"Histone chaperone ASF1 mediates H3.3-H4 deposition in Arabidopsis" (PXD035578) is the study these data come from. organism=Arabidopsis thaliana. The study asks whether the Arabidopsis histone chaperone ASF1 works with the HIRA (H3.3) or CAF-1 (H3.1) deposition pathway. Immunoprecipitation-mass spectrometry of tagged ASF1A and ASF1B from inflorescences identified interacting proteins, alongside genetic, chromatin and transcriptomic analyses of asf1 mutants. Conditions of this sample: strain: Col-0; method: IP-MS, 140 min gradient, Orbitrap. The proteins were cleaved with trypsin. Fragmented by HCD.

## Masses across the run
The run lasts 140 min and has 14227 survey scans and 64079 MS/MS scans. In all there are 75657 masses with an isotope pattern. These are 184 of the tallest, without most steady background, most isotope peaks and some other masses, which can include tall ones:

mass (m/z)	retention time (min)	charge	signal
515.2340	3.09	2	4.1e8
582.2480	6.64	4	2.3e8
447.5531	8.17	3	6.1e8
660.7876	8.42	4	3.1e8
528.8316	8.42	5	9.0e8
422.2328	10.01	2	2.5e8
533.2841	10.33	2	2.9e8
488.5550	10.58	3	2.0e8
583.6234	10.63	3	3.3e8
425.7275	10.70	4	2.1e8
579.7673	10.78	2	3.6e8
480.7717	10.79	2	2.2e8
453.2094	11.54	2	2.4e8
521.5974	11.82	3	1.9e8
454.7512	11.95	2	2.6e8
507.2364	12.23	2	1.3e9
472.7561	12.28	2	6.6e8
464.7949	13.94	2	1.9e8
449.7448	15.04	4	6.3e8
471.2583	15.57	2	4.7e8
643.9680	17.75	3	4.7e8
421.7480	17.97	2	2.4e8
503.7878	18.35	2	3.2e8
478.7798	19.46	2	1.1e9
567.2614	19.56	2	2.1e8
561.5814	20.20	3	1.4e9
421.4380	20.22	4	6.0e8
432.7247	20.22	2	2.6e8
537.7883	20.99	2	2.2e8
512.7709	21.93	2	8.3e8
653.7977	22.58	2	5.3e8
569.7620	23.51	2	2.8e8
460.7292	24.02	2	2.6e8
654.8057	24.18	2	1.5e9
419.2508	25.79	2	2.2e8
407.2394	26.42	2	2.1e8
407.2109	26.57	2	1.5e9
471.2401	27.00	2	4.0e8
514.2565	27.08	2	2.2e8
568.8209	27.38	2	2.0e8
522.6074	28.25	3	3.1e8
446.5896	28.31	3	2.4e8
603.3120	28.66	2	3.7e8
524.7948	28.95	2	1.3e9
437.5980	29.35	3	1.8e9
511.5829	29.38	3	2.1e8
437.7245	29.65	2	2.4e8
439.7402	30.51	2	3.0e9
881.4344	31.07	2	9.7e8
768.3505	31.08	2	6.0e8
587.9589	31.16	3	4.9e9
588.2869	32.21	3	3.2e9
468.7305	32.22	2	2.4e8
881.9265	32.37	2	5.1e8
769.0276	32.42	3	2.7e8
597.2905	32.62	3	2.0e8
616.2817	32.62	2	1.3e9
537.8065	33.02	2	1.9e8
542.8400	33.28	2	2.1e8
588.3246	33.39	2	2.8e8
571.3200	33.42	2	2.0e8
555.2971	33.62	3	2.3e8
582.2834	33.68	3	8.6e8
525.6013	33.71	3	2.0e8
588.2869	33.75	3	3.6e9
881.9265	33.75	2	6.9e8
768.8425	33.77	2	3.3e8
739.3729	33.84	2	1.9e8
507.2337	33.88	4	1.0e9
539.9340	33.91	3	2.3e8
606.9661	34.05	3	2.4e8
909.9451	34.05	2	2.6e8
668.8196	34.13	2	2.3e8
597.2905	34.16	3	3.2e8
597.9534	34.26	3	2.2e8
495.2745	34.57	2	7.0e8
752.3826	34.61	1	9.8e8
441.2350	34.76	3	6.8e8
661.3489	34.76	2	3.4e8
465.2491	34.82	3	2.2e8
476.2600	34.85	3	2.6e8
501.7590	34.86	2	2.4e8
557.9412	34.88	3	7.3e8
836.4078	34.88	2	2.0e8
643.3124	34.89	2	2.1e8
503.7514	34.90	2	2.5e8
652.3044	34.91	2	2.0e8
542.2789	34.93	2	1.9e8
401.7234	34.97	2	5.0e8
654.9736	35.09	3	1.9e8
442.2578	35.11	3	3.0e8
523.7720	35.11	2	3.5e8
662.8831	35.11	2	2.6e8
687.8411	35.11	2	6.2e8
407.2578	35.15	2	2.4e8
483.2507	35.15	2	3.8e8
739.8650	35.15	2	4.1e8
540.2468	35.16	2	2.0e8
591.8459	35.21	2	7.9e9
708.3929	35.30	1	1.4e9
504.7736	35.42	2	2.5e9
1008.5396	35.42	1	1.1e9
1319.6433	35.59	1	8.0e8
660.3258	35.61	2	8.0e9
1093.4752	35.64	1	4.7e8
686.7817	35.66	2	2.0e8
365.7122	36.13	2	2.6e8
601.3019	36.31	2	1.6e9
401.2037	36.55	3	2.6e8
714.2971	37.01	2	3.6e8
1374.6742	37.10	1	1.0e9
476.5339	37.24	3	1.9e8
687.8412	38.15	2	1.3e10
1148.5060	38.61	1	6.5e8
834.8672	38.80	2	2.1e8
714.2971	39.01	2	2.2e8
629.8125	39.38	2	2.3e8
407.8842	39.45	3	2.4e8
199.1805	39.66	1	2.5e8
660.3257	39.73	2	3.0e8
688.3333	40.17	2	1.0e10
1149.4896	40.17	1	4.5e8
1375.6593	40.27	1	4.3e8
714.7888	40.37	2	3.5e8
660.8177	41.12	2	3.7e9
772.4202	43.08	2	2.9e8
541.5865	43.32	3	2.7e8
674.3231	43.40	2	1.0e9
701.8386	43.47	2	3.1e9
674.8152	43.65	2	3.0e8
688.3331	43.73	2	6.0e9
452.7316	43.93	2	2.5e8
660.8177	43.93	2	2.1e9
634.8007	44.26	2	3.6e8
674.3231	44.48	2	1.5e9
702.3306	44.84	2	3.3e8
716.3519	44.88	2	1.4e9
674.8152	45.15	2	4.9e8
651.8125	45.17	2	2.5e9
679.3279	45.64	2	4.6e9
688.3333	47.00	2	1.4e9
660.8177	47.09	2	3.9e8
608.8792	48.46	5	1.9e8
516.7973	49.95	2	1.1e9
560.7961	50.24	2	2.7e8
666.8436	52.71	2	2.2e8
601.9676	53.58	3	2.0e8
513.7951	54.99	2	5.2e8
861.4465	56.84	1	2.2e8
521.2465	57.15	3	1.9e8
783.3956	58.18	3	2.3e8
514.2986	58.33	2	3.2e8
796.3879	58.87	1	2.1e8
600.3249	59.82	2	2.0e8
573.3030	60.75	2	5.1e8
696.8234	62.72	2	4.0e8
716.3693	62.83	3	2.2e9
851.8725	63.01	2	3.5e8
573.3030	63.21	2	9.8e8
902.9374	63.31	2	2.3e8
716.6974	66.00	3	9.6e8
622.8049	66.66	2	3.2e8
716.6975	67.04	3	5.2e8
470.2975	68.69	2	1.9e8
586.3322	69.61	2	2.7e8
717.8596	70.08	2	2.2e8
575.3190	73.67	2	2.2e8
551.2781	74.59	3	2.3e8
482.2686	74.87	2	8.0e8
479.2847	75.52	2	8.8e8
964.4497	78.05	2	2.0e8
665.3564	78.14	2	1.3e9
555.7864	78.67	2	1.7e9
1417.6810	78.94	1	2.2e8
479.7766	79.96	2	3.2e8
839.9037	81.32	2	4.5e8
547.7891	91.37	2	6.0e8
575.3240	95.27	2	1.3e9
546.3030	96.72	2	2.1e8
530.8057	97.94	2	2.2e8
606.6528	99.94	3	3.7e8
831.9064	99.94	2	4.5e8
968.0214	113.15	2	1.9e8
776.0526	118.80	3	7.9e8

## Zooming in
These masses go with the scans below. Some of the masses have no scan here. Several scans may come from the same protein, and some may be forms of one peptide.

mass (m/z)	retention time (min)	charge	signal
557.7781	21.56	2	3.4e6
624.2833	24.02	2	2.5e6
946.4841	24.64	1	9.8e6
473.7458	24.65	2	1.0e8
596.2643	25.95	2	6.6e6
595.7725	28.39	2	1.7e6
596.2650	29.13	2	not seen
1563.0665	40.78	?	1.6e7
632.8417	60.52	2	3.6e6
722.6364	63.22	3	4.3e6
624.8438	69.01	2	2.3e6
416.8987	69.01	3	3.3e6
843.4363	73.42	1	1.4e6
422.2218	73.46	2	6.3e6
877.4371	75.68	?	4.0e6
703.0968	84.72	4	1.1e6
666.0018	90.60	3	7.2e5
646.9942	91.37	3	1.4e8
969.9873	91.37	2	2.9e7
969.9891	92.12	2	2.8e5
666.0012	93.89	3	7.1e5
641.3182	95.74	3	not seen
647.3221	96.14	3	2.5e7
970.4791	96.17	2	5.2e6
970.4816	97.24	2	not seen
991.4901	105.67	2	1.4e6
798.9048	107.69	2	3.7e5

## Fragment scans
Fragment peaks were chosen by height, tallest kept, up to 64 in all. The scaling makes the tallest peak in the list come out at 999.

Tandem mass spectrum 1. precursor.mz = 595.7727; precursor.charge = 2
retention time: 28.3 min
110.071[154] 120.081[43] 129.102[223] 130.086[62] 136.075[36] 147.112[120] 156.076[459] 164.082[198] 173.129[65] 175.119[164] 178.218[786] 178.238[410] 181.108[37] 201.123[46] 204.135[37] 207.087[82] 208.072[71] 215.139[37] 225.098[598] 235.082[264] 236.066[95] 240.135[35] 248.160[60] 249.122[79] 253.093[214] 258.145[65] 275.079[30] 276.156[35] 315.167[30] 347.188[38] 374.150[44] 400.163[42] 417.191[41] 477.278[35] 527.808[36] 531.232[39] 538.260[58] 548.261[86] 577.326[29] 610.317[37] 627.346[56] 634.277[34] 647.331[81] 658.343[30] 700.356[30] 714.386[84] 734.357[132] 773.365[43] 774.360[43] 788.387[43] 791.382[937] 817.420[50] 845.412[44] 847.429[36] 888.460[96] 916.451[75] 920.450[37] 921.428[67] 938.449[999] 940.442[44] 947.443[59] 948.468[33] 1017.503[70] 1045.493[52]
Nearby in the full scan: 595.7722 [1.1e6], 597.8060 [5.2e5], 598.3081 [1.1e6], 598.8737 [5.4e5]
Annotated peaks:
110.071: imm. H
120.081: imm. F
175.119: y1
225.098: a2
235.082: b2-18
253.093: b2
275.079: internal NC[Carbamidomethyl]
374.150: internal VNC[Carbamidomethyl]
400.163: b3
417.191: y3-17
531.232: y4-17
538.260: y9^2
548.261: y4
647.331: y5
734.357: y6
773.365: y7-18
774.360: y7-17
791.382: y7
921.428: y8-17
938.449: y8
Ranking:
* DHFGSVNC[Carbamidomethyl]VR - 99%
Protein: Protein HIRA (HIRA, Q9LXN4)

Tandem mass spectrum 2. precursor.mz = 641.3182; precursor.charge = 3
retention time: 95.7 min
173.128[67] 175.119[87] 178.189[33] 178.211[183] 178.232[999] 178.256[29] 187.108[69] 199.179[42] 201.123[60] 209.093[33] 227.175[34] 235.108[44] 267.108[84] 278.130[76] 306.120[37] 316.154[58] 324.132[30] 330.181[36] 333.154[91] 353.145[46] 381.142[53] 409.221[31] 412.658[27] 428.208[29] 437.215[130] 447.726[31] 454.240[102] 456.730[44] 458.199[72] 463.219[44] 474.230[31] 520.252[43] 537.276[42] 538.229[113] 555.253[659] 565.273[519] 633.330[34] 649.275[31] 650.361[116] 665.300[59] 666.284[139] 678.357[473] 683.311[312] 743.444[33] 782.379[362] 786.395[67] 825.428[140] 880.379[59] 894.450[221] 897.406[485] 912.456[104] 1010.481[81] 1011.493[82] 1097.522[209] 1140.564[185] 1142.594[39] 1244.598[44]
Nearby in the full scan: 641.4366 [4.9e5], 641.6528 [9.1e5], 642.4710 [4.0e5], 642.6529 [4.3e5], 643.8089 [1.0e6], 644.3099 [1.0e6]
Annotated peaks:
173.128: internal SI-28
175.119: y1
201.123: internal SI
235.108: internal FS
267.108: b2
278.130: y5^2
306.120: b3-18
324.132: b3
333.154: y6-18^2
381.142: internal PN[Ammonia-loss]GE
409.221: a4
437.215: b4
447.726: b8-18^2
456.730: b8^2
458.199: y4
463.219: internal FSID
537.276: a5
538.229: y5-17
555.253: y5
565.273: b5
650.361: a6
665.300: y6-18
666.284: y6-17
678.357: b6
683.311: y6
782.379: y7
825.428: b7
880.379: y8-17
894.450: b8-18
897.406: y8
912.456: b8
1010.481: y9
1011.493: y9 isotope
1097.522: y10
1140.564: b10
1244.598: y11
Ranking:
* HEGLQIFSIDVQPN[Ammonia-loss]GER - 70%
Protein: Protein HIRA (HIRA, Q9LXN4), if the peptide is right

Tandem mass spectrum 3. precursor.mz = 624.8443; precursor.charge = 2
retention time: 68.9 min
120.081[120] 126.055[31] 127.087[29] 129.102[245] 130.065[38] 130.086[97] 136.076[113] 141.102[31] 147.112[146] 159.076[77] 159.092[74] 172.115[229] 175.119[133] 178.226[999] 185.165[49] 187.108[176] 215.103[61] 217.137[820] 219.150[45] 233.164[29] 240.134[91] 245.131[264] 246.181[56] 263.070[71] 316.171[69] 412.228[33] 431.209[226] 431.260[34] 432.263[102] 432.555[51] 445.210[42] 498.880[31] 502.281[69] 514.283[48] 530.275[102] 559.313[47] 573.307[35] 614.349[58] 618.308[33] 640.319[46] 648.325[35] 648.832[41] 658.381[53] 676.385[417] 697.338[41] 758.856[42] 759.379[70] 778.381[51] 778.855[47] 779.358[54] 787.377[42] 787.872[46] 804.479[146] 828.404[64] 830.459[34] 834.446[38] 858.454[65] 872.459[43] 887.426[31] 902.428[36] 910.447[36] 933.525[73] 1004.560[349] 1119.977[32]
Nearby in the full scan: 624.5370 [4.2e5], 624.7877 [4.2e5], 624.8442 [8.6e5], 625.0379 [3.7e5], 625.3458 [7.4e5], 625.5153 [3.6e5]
Annotated peaks:
120.081: imm. F
129.102: y1-18
130.086: y1-17
147.112: y1
159.092: imm. W
217.137: a2
245.131: b2
246.181: y2
316.171: b3
431.209: internal PFW
432.263: y3
445.210: b4
530.275: internal PFWV
559.313: y9^2
573.307: b5
676.385: y5
804.479: y6
933.525: y7
1004.560: y8
Ranking:
* MIAEKPFWVK - 99%
Protein: Protein HIRA (HIRA, Q9LXN4)

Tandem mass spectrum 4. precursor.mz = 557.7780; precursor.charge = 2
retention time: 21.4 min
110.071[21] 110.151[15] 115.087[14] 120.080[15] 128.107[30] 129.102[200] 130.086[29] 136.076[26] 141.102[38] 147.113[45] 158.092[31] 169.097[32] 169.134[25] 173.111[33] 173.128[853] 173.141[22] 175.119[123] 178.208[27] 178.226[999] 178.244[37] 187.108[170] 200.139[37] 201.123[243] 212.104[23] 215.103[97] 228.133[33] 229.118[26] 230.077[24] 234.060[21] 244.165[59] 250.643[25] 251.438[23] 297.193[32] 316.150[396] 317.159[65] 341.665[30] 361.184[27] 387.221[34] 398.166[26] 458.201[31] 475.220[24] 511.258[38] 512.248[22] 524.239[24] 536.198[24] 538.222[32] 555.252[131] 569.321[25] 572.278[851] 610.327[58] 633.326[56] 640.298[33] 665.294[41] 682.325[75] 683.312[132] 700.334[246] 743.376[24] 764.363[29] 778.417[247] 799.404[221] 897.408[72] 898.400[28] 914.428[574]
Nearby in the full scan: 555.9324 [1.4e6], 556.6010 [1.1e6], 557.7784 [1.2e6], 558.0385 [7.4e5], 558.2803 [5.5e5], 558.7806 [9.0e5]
Annotated peaks:
158.092: y1-17
173.128: a2
175.119: y1
187.108: internal DV-28
200.139: internal VQ-28
201.123: b2
212.104: internal PN
215.103: internal DV
228.133: internal VQ
229.118: internal ID
316.150: b3
341.665: y6-18^2
361.184: y3
398.166: internal PNGE
458.201: y4-17
475.220: y4
555.252: y5-17
572.278: y5
682.325: y6-18
683.312: y6-17
700.334: y6
799.404: y7
897.408: y8-17
914.428: y8
Ranking:
* SIDVQPNGER - 99%
Protein: Protein HIRA (HIRA, Q9LXN4)

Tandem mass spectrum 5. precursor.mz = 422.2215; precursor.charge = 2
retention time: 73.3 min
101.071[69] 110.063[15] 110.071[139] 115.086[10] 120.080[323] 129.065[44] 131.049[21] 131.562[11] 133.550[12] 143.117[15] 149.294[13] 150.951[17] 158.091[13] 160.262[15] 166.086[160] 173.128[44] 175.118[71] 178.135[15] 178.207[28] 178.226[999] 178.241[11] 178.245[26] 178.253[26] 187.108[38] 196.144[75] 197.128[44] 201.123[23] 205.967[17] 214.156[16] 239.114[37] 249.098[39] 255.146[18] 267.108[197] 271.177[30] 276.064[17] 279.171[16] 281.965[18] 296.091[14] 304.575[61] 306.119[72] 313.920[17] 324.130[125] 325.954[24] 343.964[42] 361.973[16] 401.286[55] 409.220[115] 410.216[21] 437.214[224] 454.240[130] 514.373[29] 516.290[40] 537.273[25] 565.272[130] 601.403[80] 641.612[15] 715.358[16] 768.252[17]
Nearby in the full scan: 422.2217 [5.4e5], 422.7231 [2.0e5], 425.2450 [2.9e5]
Annotated peaks:
101.071: imm. Q
110.071: imm. H
120.080: imm. F
166.086: y1
239.114: a2
249.098: b2-18
267.108: b2
279.171: y2
306.119: b3-18
324.130: b3
409.220: a4
437.214: b4
565.272: b5
Ranking:
* HEGLQIF - 95%
Protein: Protein HIRA (HIRA, Q9LXN4)

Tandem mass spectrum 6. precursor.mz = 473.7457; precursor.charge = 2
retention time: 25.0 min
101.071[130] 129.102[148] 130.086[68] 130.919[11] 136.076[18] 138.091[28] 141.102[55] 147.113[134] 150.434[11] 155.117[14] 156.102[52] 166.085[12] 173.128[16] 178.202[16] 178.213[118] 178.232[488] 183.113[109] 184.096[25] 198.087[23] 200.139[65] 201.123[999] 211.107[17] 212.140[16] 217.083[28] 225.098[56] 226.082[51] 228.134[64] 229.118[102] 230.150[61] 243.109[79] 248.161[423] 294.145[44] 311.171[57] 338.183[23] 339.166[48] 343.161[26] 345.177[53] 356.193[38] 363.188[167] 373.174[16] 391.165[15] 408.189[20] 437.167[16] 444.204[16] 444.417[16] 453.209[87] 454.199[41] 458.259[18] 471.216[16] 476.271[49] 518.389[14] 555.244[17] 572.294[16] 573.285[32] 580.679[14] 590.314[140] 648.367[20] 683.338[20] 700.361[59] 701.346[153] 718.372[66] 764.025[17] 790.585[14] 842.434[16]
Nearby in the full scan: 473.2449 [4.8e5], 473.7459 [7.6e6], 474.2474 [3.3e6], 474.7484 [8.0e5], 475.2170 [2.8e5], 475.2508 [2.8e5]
Annotated peaks:
101.071: imm. Q
129.102: y1-18
130.086: y1-17
147.113: y1
200.139: internal NI-28
201.123: a2
211.107: b2-18
217.083: internal DT
228.134: internal NI
229.118: b2
230.150: y2-18
243.109: internal QN
248.161: y2
339.166: b3-18
343.161: internal NID
345.177: y3-18
356.193: internal LQN
363.188: y3
453.209: b4-18
458.259: y4-18
471.216: b4
476.271: y4
573.285: y5-17
590.314: y5
700.361: y6-18
701.346: y6-17
718.372: y6
Ranking:
* DLQNIDTK - 99%
Protein: Protein HIRA (HIRA, Q9LXN4)

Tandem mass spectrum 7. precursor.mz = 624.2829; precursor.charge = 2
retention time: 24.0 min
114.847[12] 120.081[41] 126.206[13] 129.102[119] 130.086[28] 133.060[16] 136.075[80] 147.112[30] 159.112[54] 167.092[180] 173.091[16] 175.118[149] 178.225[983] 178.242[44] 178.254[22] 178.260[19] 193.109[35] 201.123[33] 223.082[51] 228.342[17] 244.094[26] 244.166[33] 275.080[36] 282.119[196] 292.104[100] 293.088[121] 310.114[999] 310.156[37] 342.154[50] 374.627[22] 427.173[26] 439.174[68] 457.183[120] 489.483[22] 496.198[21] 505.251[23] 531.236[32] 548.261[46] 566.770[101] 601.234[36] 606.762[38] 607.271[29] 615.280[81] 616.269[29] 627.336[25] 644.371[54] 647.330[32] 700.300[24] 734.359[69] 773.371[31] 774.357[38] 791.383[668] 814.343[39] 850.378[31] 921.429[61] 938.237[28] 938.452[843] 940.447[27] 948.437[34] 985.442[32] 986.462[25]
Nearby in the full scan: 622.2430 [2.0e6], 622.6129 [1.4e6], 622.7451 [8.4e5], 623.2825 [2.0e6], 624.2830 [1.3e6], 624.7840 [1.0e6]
Relative to scan 1, this peptide measures about 57.02 Da heavier. The peaks in common include that scan's y1, y4, y5, y6, y7 and y8. Moved by the same mass, divided by the ion's charge: that scan's b2 to 310.114, b3 to 457.183, y9^2 to 566.770.
Annotated peaks:
120.081: imm. F
175.118: y1
275.080: internal NC[Carbamidomethyl]
282.119: a2
292.104: b2-18
310.114: b2
342.154: internal H[Carbamidomethyl]F
439.174: b3-18
457.183: b3
496.198: b4-18
531.236: y4-17
548.261: y4
566.770: y9^2
601.234: b5
615.280: parent-18^2
647.330: y5
700.300: b6
734.359: y6
773.371: y7-18
774.357: y7-17
791.383: y7
814.343: b7
921.429: y8-17
938.452: y8
Ranking:
* DH[Carbamidomethyl]FGSVNC[Carbamidomethyl]VR - 75%
Protein: Protein HIRA (HIRA, Q9LXN4), if the peptide is right

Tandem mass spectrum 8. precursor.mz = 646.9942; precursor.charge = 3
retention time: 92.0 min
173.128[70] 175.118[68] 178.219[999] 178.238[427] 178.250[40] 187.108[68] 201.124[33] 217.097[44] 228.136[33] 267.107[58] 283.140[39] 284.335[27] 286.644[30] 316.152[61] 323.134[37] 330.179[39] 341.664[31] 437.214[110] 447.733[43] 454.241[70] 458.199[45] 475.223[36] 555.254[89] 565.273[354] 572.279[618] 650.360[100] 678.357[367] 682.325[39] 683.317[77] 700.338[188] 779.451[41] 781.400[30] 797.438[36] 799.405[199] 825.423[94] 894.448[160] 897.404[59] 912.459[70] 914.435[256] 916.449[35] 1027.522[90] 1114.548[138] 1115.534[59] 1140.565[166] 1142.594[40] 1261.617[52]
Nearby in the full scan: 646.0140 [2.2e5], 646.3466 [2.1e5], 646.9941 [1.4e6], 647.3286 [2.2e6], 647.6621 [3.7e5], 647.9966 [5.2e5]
Compared with scan 4, this peptide measures about 824.42 Da heavier. The peaks in common include that scan's y1, y4, y5, y6, y7 and y8. Shifted by that mass: scan 4's b3 to 1140.565 (b10 here).
Annotated peaks:
173.128: internal SI-28
175.118: y1
201.124: internal SI
228.136: internal VQ
267.107: b2
283.140: b5^2
286.644: y5^2
316.152: internal SID
341.664: y6-18^2
437.214: b4
447.733: b8-18^2
458.199: y4-17
475.223: y4
555.254: y5-17
565.273: b5
572.279: y5
650.360: a6
678.357: b6
682.325: y6-18
683.317: y6-17
700.338: y6
781.400: y7-18
799.405: y7
825.423: b7
894.448: b8-18
897.404: y8-17
912.459: b8
914.435: y8
1027.522: y9
1114.548: y10
1140.565: b10
1261.617: y11
Ranking:
* HEGLQIFSIDVQPNGER - 99%
Protein: Protein HIRA (HIRA, Q9LXN4)

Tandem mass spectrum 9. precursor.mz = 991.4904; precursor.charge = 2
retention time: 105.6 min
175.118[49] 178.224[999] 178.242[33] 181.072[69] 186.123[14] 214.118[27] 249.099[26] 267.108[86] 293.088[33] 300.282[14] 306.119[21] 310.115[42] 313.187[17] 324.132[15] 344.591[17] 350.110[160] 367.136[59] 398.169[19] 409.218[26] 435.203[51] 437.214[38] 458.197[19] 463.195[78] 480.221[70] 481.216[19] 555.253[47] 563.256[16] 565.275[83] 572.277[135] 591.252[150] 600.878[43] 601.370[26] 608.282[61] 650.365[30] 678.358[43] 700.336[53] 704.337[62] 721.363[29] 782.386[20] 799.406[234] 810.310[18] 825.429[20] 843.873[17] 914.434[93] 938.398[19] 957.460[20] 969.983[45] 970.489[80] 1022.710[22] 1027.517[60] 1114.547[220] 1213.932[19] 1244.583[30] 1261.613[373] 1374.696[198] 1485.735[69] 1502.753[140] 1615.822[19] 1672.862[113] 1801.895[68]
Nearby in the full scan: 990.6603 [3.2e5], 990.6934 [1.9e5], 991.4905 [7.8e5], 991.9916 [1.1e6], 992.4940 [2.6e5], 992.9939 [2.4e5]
Compared with scan 8, the neutral mass is about 43.01 Da heavier. The peaks in common include that scan's y1, y5, y6, y7, y8, y9, y10 and y11. Shifted by that mass: scan 8's b2 to 310.115, b4 to 480.221, b5 to 608.282, b6 to 721.363.
Annotated peaks:
175.118: y1
181.072: b1
310.115: b2
367.136: b3
398.169: internal PNGE
458.197: y4-17
480.221: b4
555.253: y5-17
572.277: y5
591.252: b5-17
608.282: b5
700.336: y6
704.337: b6-17
721.363: b6
782.386: y7-17
799.406: y7
914.434: y8
1027.517: y9
1114.547: y10
1244.583: y11-17
1261.613: y11
1374.696: y12
1485.735: y13-17
1502.753: y13
1615.822: y14
1672.862: y15
1801.895: y16
Ranking:
* [Carbamyl]-HEGLQIFSIDVQPNGER - 90%
Protein: Protein HIRA (HIRA, Q9LXN4)

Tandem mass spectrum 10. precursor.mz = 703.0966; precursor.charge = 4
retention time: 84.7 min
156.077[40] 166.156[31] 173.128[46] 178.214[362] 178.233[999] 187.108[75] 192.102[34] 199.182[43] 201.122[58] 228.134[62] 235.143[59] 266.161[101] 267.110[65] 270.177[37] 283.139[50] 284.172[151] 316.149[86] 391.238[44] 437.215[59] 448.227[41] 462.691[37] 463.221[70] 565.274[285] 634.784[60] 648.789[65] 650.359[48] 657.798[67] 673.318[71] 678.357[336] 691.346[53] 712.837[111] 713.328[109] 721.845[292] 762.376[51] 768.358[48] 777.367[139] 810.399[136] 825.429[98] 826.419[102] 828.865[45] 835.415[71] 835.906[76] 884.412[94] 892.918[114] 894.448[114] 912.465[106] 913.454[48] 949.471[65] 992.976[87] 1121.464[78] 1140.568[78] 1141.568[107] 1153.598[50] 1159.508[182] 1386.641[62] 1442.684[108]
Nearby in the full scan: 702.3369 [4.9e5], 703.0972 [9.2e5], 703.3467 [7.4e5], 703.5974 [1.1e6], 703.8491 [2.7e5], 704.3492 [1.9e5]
Against scan 8, this peptide measures about 870.40 Da heavier. The peaks in common include that scan's b2, b4, b5, b5^2, b6, b7, b8 and b10. Shifted by that mass, divided by the ion's charge: scan 8's y5 to 1442.684 (y14 here), y5^2 to 721.845 (y14^2 here).
Annotated peaks:
173.128: internal SI-28
201.122: internal SI
228.134: internal VQ
266.161: y2-18
267.110: b2
283.139: b5^2
284.172: y2
316.149: internal SID
437.215: b4
448.227: b8-17^2
463.221: internal FSID
565.274: b5
650.359: a6
673.318: y13^2
678.357: b6
712.837: y14-18^2
713.328: y14-17^2
721.845: y14^2
777.367: y15-17^2
825.429: b7
835.415: y16^2
884.412: y17-17^2
892.918: y17^2
894.448: b8-18
912.465: b8
949.471: y18^2
992.976: y19^2
1140.568: b10
1141.568: b10 isotope
1442.684: y14
Ranking:
* HEGLQIFSIDVQPNGERFATGGGDHK - 90%
Protein: Protein HIRA (HIRA, Q9LXN4)

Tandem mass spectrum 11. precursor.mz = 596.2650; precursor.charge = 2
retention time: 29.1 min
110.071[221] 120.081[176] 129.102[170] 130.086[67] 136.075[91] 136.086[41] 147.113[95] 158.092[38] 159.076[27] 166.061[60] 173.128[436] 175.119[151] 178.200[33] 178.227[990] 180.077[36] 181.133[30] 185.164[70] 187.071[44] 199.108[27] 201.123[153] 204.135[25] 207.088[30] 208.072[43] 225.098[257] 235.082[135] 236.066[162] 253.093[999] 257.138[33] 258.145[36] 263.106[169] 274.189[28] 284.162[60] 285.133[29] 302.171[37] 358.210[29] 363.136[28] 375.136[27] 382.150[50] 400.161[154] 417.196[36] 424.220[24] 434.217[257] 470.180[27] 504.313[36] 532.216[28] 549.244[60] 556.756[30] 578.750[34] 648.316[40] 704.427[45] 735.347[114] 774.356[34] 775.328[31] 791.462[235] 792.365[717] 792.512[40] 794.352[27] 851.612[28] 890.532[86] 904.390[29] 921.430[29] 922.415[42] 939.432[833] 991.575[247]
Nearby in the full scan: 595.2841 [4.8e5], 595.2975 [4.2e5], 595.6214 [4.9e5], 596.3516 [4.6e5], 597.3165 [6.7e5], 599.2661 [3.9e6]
Against scan 1, this peptide measures about 0.98 Da heavier. Shared peaks include that scan's b2, b3 and y1. Shifted by that mass: scan 1's y4 to 549.244, y5 to 648.316, y6 to 735.347, y7 to 792.365, y8 to 939.432.
Annotated peaks:
110.071: imm. H
120.081: imm. F
158.092: y1-17
175.119: y1
225.098: a2
235.082: b2-18
253.093: b2
257.138: internal HF-28
274.189: y2
285.133: internal HF
375.136: internal VN[Deamidated]C[Carbamidomethyl]
382.150: b3-18
400.161: b3
417.196: y3-17
434.217: y3
532.216: y4-17
549.244: y4
648.316: y5
735.347: y6
774.356: y7-18
792.365: y7
921.430: y8-18
922.415: y8-17
939.432: y8
Ranking:
* DHFGSVN[Deamidated]C[Carbamidomethyl]VR - 99%
Protein: Protein HIRA (HIRA, Q9LXN4)

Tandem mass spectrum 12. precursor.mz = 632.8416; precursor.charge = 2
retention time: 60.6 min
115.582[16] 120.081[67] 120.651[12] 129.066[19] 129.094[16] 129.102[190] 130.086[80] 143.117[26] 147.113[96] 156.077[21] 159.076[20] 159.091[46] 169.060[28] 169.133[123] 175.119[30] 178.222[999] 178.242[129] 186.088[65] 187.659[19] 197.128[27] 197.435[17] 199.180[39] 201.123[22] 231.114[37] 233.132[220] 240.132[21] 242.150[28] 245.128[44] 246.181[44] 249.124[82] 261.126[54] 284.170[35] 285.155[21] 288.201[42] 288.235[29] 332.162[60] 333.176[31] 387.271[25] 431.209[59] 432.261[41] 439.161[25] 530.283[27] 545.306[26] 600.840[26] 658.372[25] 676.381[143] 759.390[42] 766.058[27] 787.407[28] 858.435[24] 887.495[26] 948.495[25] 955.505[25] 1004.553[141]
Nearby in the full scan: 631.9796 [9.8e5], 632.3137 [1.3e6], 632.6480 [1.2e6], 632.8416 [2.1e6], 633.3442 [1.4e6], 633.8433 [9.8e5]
Compared with scan 3, this peptide measures about 15.99 Da heavier. The peaks in common include scan 3's y1, y2, y3, y5 and y8. Shifted by that mass: that scan's b2 to 261.126, b3 to 332.162.
Annotated peaks:
120.081: imm. F
129.102: y1-18
130.086: y1-17
147.113: y1
159.091: imm. W
197.128: b2-64
233.132: a2
246.181: y2
261.126: b2
332.162: b3
431.209: internal PFW
432.261: y3
600.840: parent-64^2
676.381: y5
955.505: b8-64
1004.553: y8
Ranking:
* M[Oxidation]IAEKPFWVK - 99%
Protein: Protein HIRA (HIRA, Q9LXN4)

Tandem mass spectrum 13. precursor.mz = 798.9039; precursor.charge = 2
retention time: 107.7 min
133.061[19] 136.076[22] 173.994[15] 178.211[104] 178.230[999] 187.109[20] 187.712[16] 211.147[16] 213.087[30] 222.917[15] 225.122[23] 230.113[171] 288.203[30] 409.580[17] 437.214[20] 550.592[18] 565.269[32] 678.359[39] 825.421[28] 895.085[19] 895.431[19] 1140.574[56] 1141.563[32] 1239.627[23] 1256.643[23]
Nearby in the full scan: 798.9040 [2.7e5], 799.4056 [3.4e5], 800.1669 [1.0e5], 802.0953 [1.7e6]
Compared with scan 8, this peptide measures about 342.17 Da lighter. Shared peaks include scan 8's b4, b5, b6, b7 and b10. Shifted by that mass: that scan's y4 to 133.061 (y1 here), y5 to 230.113 (y2 here).
Annotated peaks:
133.061: y1
213.087: y2-17
230.113: y2
437.214: b4
565.269: b5
678.359: b6
825.421: b7
895.431: b8-17
1140.574: b10
1239.627: b11
1256.643: y11-17
Ranking:
* HEGLQIFSIDVQPN - 99%
Protein: Protein HIRA (HIRA, Q9LXN4)

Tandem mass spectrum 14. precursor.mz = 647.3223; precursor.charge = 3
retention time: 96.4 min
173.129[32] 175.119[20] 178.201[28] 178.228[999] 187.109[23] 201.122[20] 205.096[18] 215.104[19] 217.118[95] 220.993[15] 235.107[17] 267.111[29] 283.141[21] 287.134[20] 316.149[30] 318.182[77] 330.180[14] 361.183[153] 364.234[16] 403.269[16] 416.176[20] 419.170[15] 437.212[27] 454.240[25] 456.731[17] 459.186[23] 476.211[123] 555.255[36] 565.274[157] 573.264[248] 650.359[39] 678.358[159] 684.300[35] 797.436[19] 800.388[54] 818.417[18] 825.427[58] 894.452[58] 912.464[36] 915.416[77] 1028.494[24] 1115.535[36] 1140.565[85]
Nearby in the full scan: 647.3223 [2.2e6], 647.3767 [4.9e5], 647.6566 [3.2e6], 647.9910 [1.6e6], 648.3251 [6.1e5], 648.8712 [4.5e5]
Against scan 8, this peptide measures about 0.98 Da heavier. Recurring here: scan 8's b4, b5, b5^2, b6, b7, b8, b10 and y1. Moved by the same mass, divided by the ion's charge: that scan's y4 to 476.211, y5 to 573.264, y5^2 to 287.134, y7 to 800.388, y8 to 915.416.
Annotated peaks:
173.129: internal SI-28
175.119: y1
187.109: internal DV-28
201.122: internal SI
215.104: internal DV
235.107: internal FS
267.111: b2
283.141: b5^2
287.134: y5^2
316.149: internal SID
361.183: y3
437.212: b4
456.731: b8^2
459.186: y4-17
476.211: y4
555.255: y5-18
565.274: b5
573.264: y5
650.359: a6
678.358: b6
684.300: y6-17
797.436: a7
800.388: y7
825.427: b7
894.452: b8-18
912.464: b8
915.416: y8
1028.494: y9
1115.535: y10
1140.565: b10
Ranking:
* HEGLQIFSIDVQPN[Deamidated]GER - 99%
Protein: Protein HIRA (HIRA, Q9LXN4)

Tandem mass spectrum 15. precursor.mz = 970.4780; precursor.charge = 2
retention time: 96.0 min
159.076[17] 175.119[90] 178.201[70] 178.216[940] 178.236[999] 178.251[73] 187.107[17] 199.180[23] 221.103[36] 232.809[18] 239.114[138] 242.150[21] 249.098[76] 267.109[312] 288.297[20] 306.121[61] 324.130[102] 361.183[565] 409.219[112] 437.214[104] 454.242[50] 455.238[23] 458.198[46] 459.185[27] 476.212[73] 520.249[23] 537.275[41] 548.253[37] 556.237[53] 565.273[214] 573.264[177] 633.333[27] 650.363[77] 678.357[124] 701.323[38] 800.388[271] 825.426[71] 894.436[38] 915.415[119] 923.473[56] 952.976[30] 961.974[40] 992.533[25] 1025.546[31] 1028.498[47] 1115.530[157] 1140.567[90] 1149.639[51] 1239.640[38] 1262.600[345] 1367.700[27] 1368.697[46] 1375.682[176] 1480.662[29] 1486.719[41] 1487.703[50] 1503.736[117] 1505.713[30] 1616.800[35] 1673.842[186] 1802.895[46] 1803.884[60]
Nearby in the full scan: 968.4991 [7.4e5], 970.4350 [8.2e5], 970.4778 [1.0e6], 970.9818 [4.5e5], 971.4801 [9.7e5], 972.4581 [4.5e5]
The same neutral mass as scan 14, in a different charge state and at about the same time. The peaks in common include scan 14's y1, y3, y4, y5, y7, y8, y9 and y10.
Annotated peaks:
175.119: y1
239.114: a2
242.150: internal LQ
249.098: b2-18
267.109: b2
306.121: b3-18
324.130: b3
361.183: y3
409.219: a4
437.214: b4
458.198: y4-18
459.185: y4-17
476.212: y4
537.275: a5
548.253: b5-17
556.237: y5-17
565.273: b5
573.264: y5
650.363: a6
678.357: b6
701.323: y6
800.388: y7
825.426: b7
894.436: b8-18
915.415: y8
961.974: parent-17^2
1025.546: b9
1028.498: y9
1115.530: y10
1140.567: b10
1239.640: b11
1262.600: y11
1367.700: b12
1375.682: y12
1486.719: y13-17
1503.736: y13
1673.842: y15
1802.895: y16
1803.884: y16 isotope
Ranking:
* HEGLQIFSIDVQPN[Deamidated]GER - 99%
Protein: Protein HIRA (HIRA, Q9LXN4)

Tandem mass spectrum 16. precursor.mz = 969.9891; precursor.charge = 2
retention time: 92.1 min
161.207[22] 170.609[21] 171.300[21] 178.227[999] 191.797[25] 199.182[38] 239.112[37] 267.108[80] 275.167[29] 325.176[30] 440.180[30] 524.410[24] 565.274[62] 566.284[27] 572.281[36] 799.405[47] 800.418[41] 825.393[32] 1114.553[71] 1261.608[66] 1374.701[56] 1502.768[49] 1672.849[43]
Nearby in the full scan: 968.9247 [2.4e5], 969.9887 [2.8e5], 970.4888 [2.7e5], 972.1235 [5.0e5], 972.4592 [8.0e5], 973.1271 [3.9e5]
Same neutral mass as scan 8, at another charge and at about the same time. Shared peaks include that scan's b2, b5, y5, y7, y10 and y11.
Annotated peaks:
239.112: a2
267.108: b2
565.274: b5
572.281: y5
799.405: y7
1114.553: y10
1261.608: y11
1374.701: y12
1502.768: y13
1672.849: y15
Ranking:
* HEGLQIFSIDVQPNGER - 90%
Protein: Protein HIRA (HIRA, Q9LXN4)

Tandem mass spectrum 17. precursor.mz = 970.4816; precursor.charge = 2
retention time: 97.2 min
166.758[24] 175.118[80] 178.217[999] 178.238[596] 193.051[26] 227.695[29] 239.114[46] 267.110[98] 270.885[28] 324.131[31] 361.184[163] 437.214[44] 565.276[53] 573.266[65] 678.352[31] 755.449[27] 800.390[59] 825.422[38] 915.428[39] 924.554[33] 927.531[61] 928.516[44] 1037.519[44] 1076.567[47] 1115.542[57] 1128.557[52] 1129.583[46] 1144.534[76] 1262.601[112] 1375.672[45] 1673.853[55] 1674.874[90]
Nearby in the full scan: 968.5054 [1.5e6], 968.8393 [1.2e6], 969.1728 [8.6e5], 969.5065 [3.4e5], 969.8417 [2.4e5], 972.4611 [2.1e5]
The same neutral mass as scan 14, at another charge. Recurring here: that scan's b6, b7, y1, y3, y5, y7, y8 and y10.
Annotated peaks:
175.118: y1
239.114: a2
267.110: b2
324.131: b3
361.184: y3
437.214: b4
565.276: b5
573.266: y5
678.352: b6
800.390: y7
825.422: b7
915.428: y8
1115.542: y10
1262.601: y11
1375.672: y12
1673.853: y15
Ranking:
* HEGLQIFSIDVQPN[Deamidated]GER - 99%
Protein: Protein HIRA (HIRA, Q9LXN4)

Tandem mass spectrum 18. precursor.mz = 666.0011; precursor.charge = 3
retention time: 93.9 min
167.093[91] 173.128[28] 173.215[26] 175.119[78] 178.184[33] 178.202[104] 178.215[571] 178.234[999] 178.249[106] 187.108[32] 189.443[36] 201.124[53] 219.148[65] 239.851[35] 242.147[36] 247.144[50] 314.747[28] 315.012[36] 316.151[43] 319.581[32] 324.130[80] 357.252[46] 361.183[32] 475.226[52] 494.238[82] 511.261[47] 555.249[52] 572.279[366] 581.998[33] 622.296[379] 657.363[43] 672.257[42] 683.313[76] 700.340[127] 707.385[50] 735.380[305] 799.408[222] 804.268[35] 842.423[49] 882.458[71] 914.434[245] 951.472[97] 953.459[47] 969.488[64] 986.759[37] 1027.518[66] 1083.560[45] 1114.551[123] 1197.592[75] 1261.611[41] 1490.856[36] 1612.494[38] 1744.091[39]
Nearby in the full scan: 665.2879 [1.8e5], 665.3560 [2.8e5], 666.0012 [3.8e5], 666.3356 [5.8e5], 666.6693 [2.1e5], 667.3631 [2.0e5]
Annotated peaks:
167.093: a1
173.128: internal SI-28
175.119: y1
201.124: internal SI
316.151: internal SID
324.130: b2
361.183: y3
475.226: y4
494.238: b4
555.249: y5-17
572.279: y5
622.296: b5
683.313: y6-17
700.340: y6
707.385: a6
735.380: b6
799.408: y7
914.434: y8
951.472: b8-18
969.488: b8
1027.518: y9
1114.551: y10
1197.592: b10
1261.611: y11
Ranking:
* [Carbamidomethyl]-HEGLQIFSIDVQPNGER - 45%
* H[Carbamidomethyl]EGLQIFSIDVQPNGER - 25%
Too few site-determining ions to place the modification firmly.
Protein: Protein HIRA (HIRA, Q9LXN4), if the peptide is right

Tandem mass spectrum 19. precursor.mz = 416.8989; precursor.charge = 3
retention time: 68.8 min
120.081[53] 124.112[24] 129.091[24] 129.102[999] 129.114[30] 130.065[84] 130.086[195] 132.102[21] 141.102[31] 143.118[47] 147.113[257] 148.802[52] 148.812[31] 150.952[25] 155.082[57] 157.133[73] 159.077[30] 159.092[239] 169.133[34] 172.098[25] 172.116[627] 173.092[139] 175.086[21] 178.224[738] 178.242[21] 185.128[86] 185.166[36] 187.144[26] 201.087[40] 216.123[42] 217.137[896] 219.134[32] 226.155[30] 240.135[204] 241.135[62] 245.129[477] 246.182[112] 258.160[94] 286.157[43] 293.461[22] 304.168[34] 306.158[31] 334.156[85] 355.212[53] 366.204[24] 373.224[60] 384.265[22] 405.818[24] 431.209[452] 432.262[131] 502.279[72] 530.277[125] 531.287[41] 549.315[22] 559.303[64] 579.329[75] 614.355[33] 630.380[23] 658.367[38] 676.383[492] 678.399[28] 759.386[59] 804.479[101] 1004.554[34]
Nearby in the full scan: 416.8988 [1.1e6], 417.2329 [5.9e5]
Same neutral mass as scan 3, at another charge and at about the same time. The peaks in common include scan 3's b2, y1, y2, y3, y5, y6 and y8.
Annotated peaks:
120.081: imm. F
129.102: y1-18
130.086: y1-17
147.113: y1
159.092: imm. W
217.137: a2
245.129: b2
246.182: y2
373.224: internal KPF
431.209: internal PFW
432.262: y3
530.277: internal PFWV
559.303: internal KPFW
579.329: y4
676.383: y5
804.479: y6
1004.554: y8
Ranking:
* MIAEKPFWVK - 99%
Protein: Protein HIRA (HIRA, Q9LXN4)

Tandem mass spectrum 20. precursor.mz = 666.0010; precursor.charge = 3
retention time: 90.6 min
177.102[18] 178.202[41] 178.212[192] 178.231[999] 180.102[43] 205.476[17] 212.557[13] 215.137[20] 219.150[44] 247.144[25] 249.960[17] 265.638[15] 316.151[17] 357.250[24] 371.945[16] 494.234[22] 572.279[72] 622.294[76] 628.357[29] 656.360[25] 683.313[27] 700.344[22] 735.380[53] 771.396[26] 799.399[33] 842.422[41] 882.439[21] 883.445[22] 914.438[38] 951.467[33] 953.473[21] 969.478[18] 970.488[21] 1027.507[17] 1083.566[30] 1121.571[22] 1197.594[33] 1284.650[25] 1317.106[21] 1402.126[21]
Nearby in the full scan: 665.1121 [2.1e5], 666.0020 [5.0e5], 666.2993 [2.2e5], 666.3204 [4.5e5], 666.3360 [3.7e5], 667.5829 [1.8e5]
Relative to scan 16, this peptide measures about 57.02 Da heavier. The peaks in common include that scan's y5 and y7. Shifted by that mass: scan 16's b5 to 622.294.
Annotated peaks:
316.151: internal SID
494.234: b4
572.279: y5
622.294: b5
683.313: y6-17
700.344: y6
735.380: b6
799.399: y7
882.439: b7
883.445: b7 isotope
914.438: y8
951.467: b8-18
969.478: b8
970.488: b8 isotope
1027.507: y9
1197.594: b10
Ranking:
* [Carbamidomethyl]-HEGLQIFSIDVQPNGER - 55%
* H[Carbamidomethyl]EGLQIFSIDVQPNGER - 15%
Too few site-determining ions to place the modification firmly.
Protein: Protein HIRA (HIRA, Q9LXN4), if the peptide is right

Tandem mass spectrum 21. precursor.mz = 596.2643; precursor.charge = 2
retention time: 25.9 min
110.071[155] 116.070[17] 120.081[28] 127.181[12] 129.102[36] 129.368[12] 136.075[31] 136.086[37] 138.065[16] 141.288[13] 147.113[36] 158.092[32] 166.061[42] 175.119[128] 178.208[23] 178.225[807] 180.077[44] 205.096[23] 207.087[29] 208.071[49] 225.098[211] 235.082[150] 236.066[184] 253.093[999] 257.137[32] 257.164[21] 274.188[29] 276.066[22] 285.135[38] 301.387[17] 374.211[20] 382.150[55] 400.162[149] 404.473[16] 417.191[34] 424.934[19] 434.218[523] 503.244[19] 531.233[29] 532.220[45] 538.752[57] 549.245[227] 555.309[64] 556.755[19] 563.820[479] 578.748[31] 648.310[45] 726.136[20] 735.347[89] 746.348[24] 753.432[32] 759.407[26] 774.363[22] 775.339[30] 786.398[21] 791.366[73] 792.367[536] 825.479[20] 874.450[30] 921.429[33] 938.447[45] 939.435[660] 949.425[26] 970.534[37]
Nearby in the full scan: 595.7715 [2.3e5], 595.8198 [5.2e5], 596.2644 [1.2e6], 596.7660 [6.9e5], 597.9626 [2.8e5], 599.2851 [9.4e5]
The same precursor as scan 11, but 3 min earlier. The peaks in common include scan 11's y1, y2, y3, y4, y5, y6, y7 and y8.
Annotated peaks:
110.071: imm. H
120.081: imm. F
158.092: y1-17
175.119: y1
205.096: internal FG
225.098: a2
235.082: b2-18
253.093: b2
257.164: y2-17
274.188: y2
276.066: internal N[Deamidated]C[Carbamidomethyl]
285.135: internal HF
382.150: b3-18
400.162: b3
417.191: y3-17
434.218: y3
531.233: y4-18
532.220: y4-17
538.752: y9^2
549.245: y4
648.310: y5
735.347: y6
774.363: y7-18
775.339: y7-17
792.367: y7
921.429: y8-18
939.435: y8
Ranking:
* DHFGSVN[Deamidated]C[Carbamidomethyl]VR - 99%
Protein: Protein HIRA (HIRA, Q9LXN4)

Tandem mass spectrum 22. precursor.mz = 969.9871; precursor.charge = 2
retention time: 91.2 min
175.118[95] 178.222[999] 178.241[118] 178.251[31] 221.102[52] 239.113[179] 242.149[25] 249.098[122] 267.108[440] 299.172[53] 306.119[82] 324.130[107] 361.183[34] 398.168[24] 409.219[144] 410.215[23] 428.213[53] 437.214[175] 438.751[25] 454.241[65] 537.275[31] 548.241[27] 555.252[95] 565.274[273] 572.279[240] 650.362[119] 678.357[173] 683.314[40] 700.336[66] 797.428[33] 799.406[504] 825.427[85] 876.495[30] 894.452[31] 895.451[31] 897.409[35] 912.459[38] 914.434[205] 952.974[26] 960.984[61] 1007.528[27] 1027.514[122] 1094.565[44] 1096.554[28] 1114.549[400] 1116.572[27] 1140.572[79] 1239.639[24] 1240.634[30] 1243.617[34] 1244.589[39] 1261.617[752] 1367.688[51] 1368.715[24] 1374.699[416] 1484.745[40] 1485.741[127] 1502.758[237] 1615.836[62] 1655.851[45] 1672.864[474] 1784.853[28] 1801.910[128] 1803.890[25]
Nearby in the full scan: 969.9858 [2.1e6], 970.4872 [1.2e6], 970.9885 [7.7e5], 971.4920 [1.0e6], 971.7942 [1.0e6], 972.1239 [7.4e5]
Same neutral mass as scan 8, at another charge. The peaks in common include scan 8's y1, y5, y6, y7, y8, y9, y10 and y11.
Annotated peaks:
175.118: y1
239.113: a2
242.149: internal LQ
249.098: b2-18
267.108: b2
299.172: internal GLQ
306.119: b3-18
324.130: b3
361.183: y3
398.168: internal PNGE
409.219: a4
428.213: internal EGLQ
437.214: b4
537.275: a5
548.241: b5-17
555.252: y5-17
565.274: b5
572.279: y5
650.362: a6
678.357: b6
683.314: y6-17
700.336: y6
797.428: a7
799.406: y7
825.427: b7
894.452: b8-18
895.451: b8-18 isotope
897.409: y8-17
912.459: b8
914.434: y8
960.984: parent-18^2
1007.528: b9-18
1027.514: y9
1114.549: y10
1140.572: b10
1239.639: b11
1240.634: b11 isotope
1243.617: y11-18
1244.589: y11-17
1261.617: y11
1367.688: b12
1374.699: y12
1484.745: y13-18
1485.741: y13-17
1502.758: y13
1615.836: y14
1655.851: y15-17
1672.864: y15
1801.910: y16
Ranking:
* HEGLQIFSIDVQPNGER - 99%
Protein: Protein HIRA (HIRA, Q9LXN4)

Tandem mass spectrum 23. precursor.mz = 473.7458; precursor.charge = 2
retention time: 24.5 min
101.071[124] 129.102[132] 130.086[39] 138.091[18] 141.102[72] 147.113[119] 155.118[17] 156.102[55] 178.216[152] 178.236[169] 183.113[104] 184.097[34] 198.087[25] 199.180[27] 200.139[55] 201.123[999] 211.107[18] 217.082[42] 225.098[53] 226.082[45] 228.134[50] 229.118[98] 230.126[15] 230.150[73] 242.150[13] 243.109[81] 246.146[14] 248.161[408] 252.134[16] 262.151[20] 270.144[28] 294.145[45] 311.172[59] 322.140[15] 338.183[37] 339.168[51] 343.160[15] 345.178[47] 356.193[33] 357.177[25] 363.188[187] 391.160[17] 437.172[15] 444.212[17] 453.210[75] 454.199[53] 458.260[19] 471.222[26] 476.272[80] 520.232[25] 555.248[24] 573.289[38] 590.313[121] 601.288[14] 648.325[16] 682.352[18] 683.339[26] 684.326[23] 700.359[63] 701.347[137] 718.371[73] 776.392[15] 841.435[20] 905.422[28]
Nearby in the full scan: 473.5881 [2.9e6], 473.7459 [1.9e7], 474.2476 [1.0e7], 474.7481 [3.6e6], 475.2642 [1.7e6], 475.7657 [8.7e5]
The same precursor as scan 6 and at about the same time. The peaks in common include scan 6's b2, b4, y1, y2, y3, y4, y5 and y6.
Annotated peaks:
101.071: imm. Q
129.102: y1-18
130.086: y1-17
147.113: y1
200.139: internal NI-28
201.123: a2
211.107: b2-18
217.082: internal DT
228.134: internal NI
229.118: b2
230.126: y4-17^2
230.150: y2-18
242.150: internal LQ
243.109: internal QN
248.161: y2
339.168: b3-18
343.160: internal NID
345.178: y3-18
356.193: internal LQN
357.177: b3
363.188: y3
444.212: internal NIDT
453.210: b4-18
458.260: y4-18
471.222: b4
476.272: y4
573.289: y5-17
590.313: y5
700.359: y6-18
701.347: y6-17
718.371: y6
Ranking:
* DLQNIDTK - 99%
Protein: Protein HIRA (HIRA, Q9LXN4)

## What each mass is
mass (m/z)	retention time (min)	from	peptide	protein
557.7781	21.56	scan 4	SIDVQPNGER	HIRA
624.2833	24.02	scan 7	DH[Carbamidomethyl]FGSVNC[Carbamidomethyl]VR (uncertain)	HIRA, if the peptide is right
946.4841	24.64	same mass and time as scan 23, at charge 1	DLQNIDTK	HIRA
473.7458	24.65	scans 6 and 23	DLQNIDTK	HIRA
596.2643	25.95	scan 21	DHFGSVN[Deamidated]C[Carbamidomethyl]VR	HIRA
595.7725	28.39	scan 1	DHFGSVNC[Carbamidomethyl]VR	HIRA
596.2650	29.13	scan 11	DHFGSVN[Deamidated]C[Carbamidomethyl]VR	HIRA
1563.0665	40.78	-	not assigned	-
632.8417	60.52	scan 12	M[Oxidation]IAEKPFWVK	HIRA
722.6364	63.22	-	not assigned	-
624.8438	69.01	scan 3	MIAEKPFWVK	HIRA
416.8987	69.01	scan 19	MIAEKPFWVK	HIRA
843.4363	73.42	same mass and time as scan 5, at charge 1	HEGLQIF	HIRA
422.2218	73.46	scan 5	HEGLQIF	HIRA
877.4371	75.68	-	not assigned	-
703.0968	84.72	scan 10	HEGLQIFSIDVQPNGERFATGGGDHK	HIRA
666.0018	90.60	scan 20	[Carbamidomethyl]-HEGLQIFSIDVQPNGER (uncertain)	HIRA, if the peptide is right
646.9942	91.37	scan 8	HEGLQIFSIDVQPNGER	HIRA
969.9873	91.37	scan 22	HEGLQIFSIDVQPNGER	HIRA
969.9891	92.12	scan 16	HEGLQIFSIDVQPNGER	HIRA
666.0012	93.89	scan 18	[Carbamidomethyl]-HEGLQIFSIDVQPNGER (only a guess)	HIRA, if the peptide is right
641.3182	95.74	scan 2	HEGLQIFSIDVQPN[Ammonia-loss]GER (uncertain)	HIRA, if the peptide is right
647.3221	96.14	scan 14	HEGLQIFSIDVQPN[Deamidated]GER	HIRA
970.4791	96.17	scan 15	HEGLQIFSIDVQPN[Deamidated]GER	HIRA
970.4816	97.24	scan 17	HEGLQIFSIDVQPN[Deamidated]GER	HIRA
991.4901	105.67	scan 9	[Carbamyl]-HEGLQIFSIDVQPNGER	HIRA
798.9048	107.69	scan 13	HEGLQIFSIDVQPN	HIRA

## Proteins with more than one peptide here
- Scans 1, 3, 4, 5, 6, 8, 9, 10, 11, 12, 13, 14, 15, 16, 17, 19, 21, 22 and 23: 8 peptides of Protein HIRA (HIRA, Q9LXN4). These scans cover residues 1-36, 48-55 and 64-73 of its 1024 residues. Scans 2, 7, 18 and 20 may belong here too.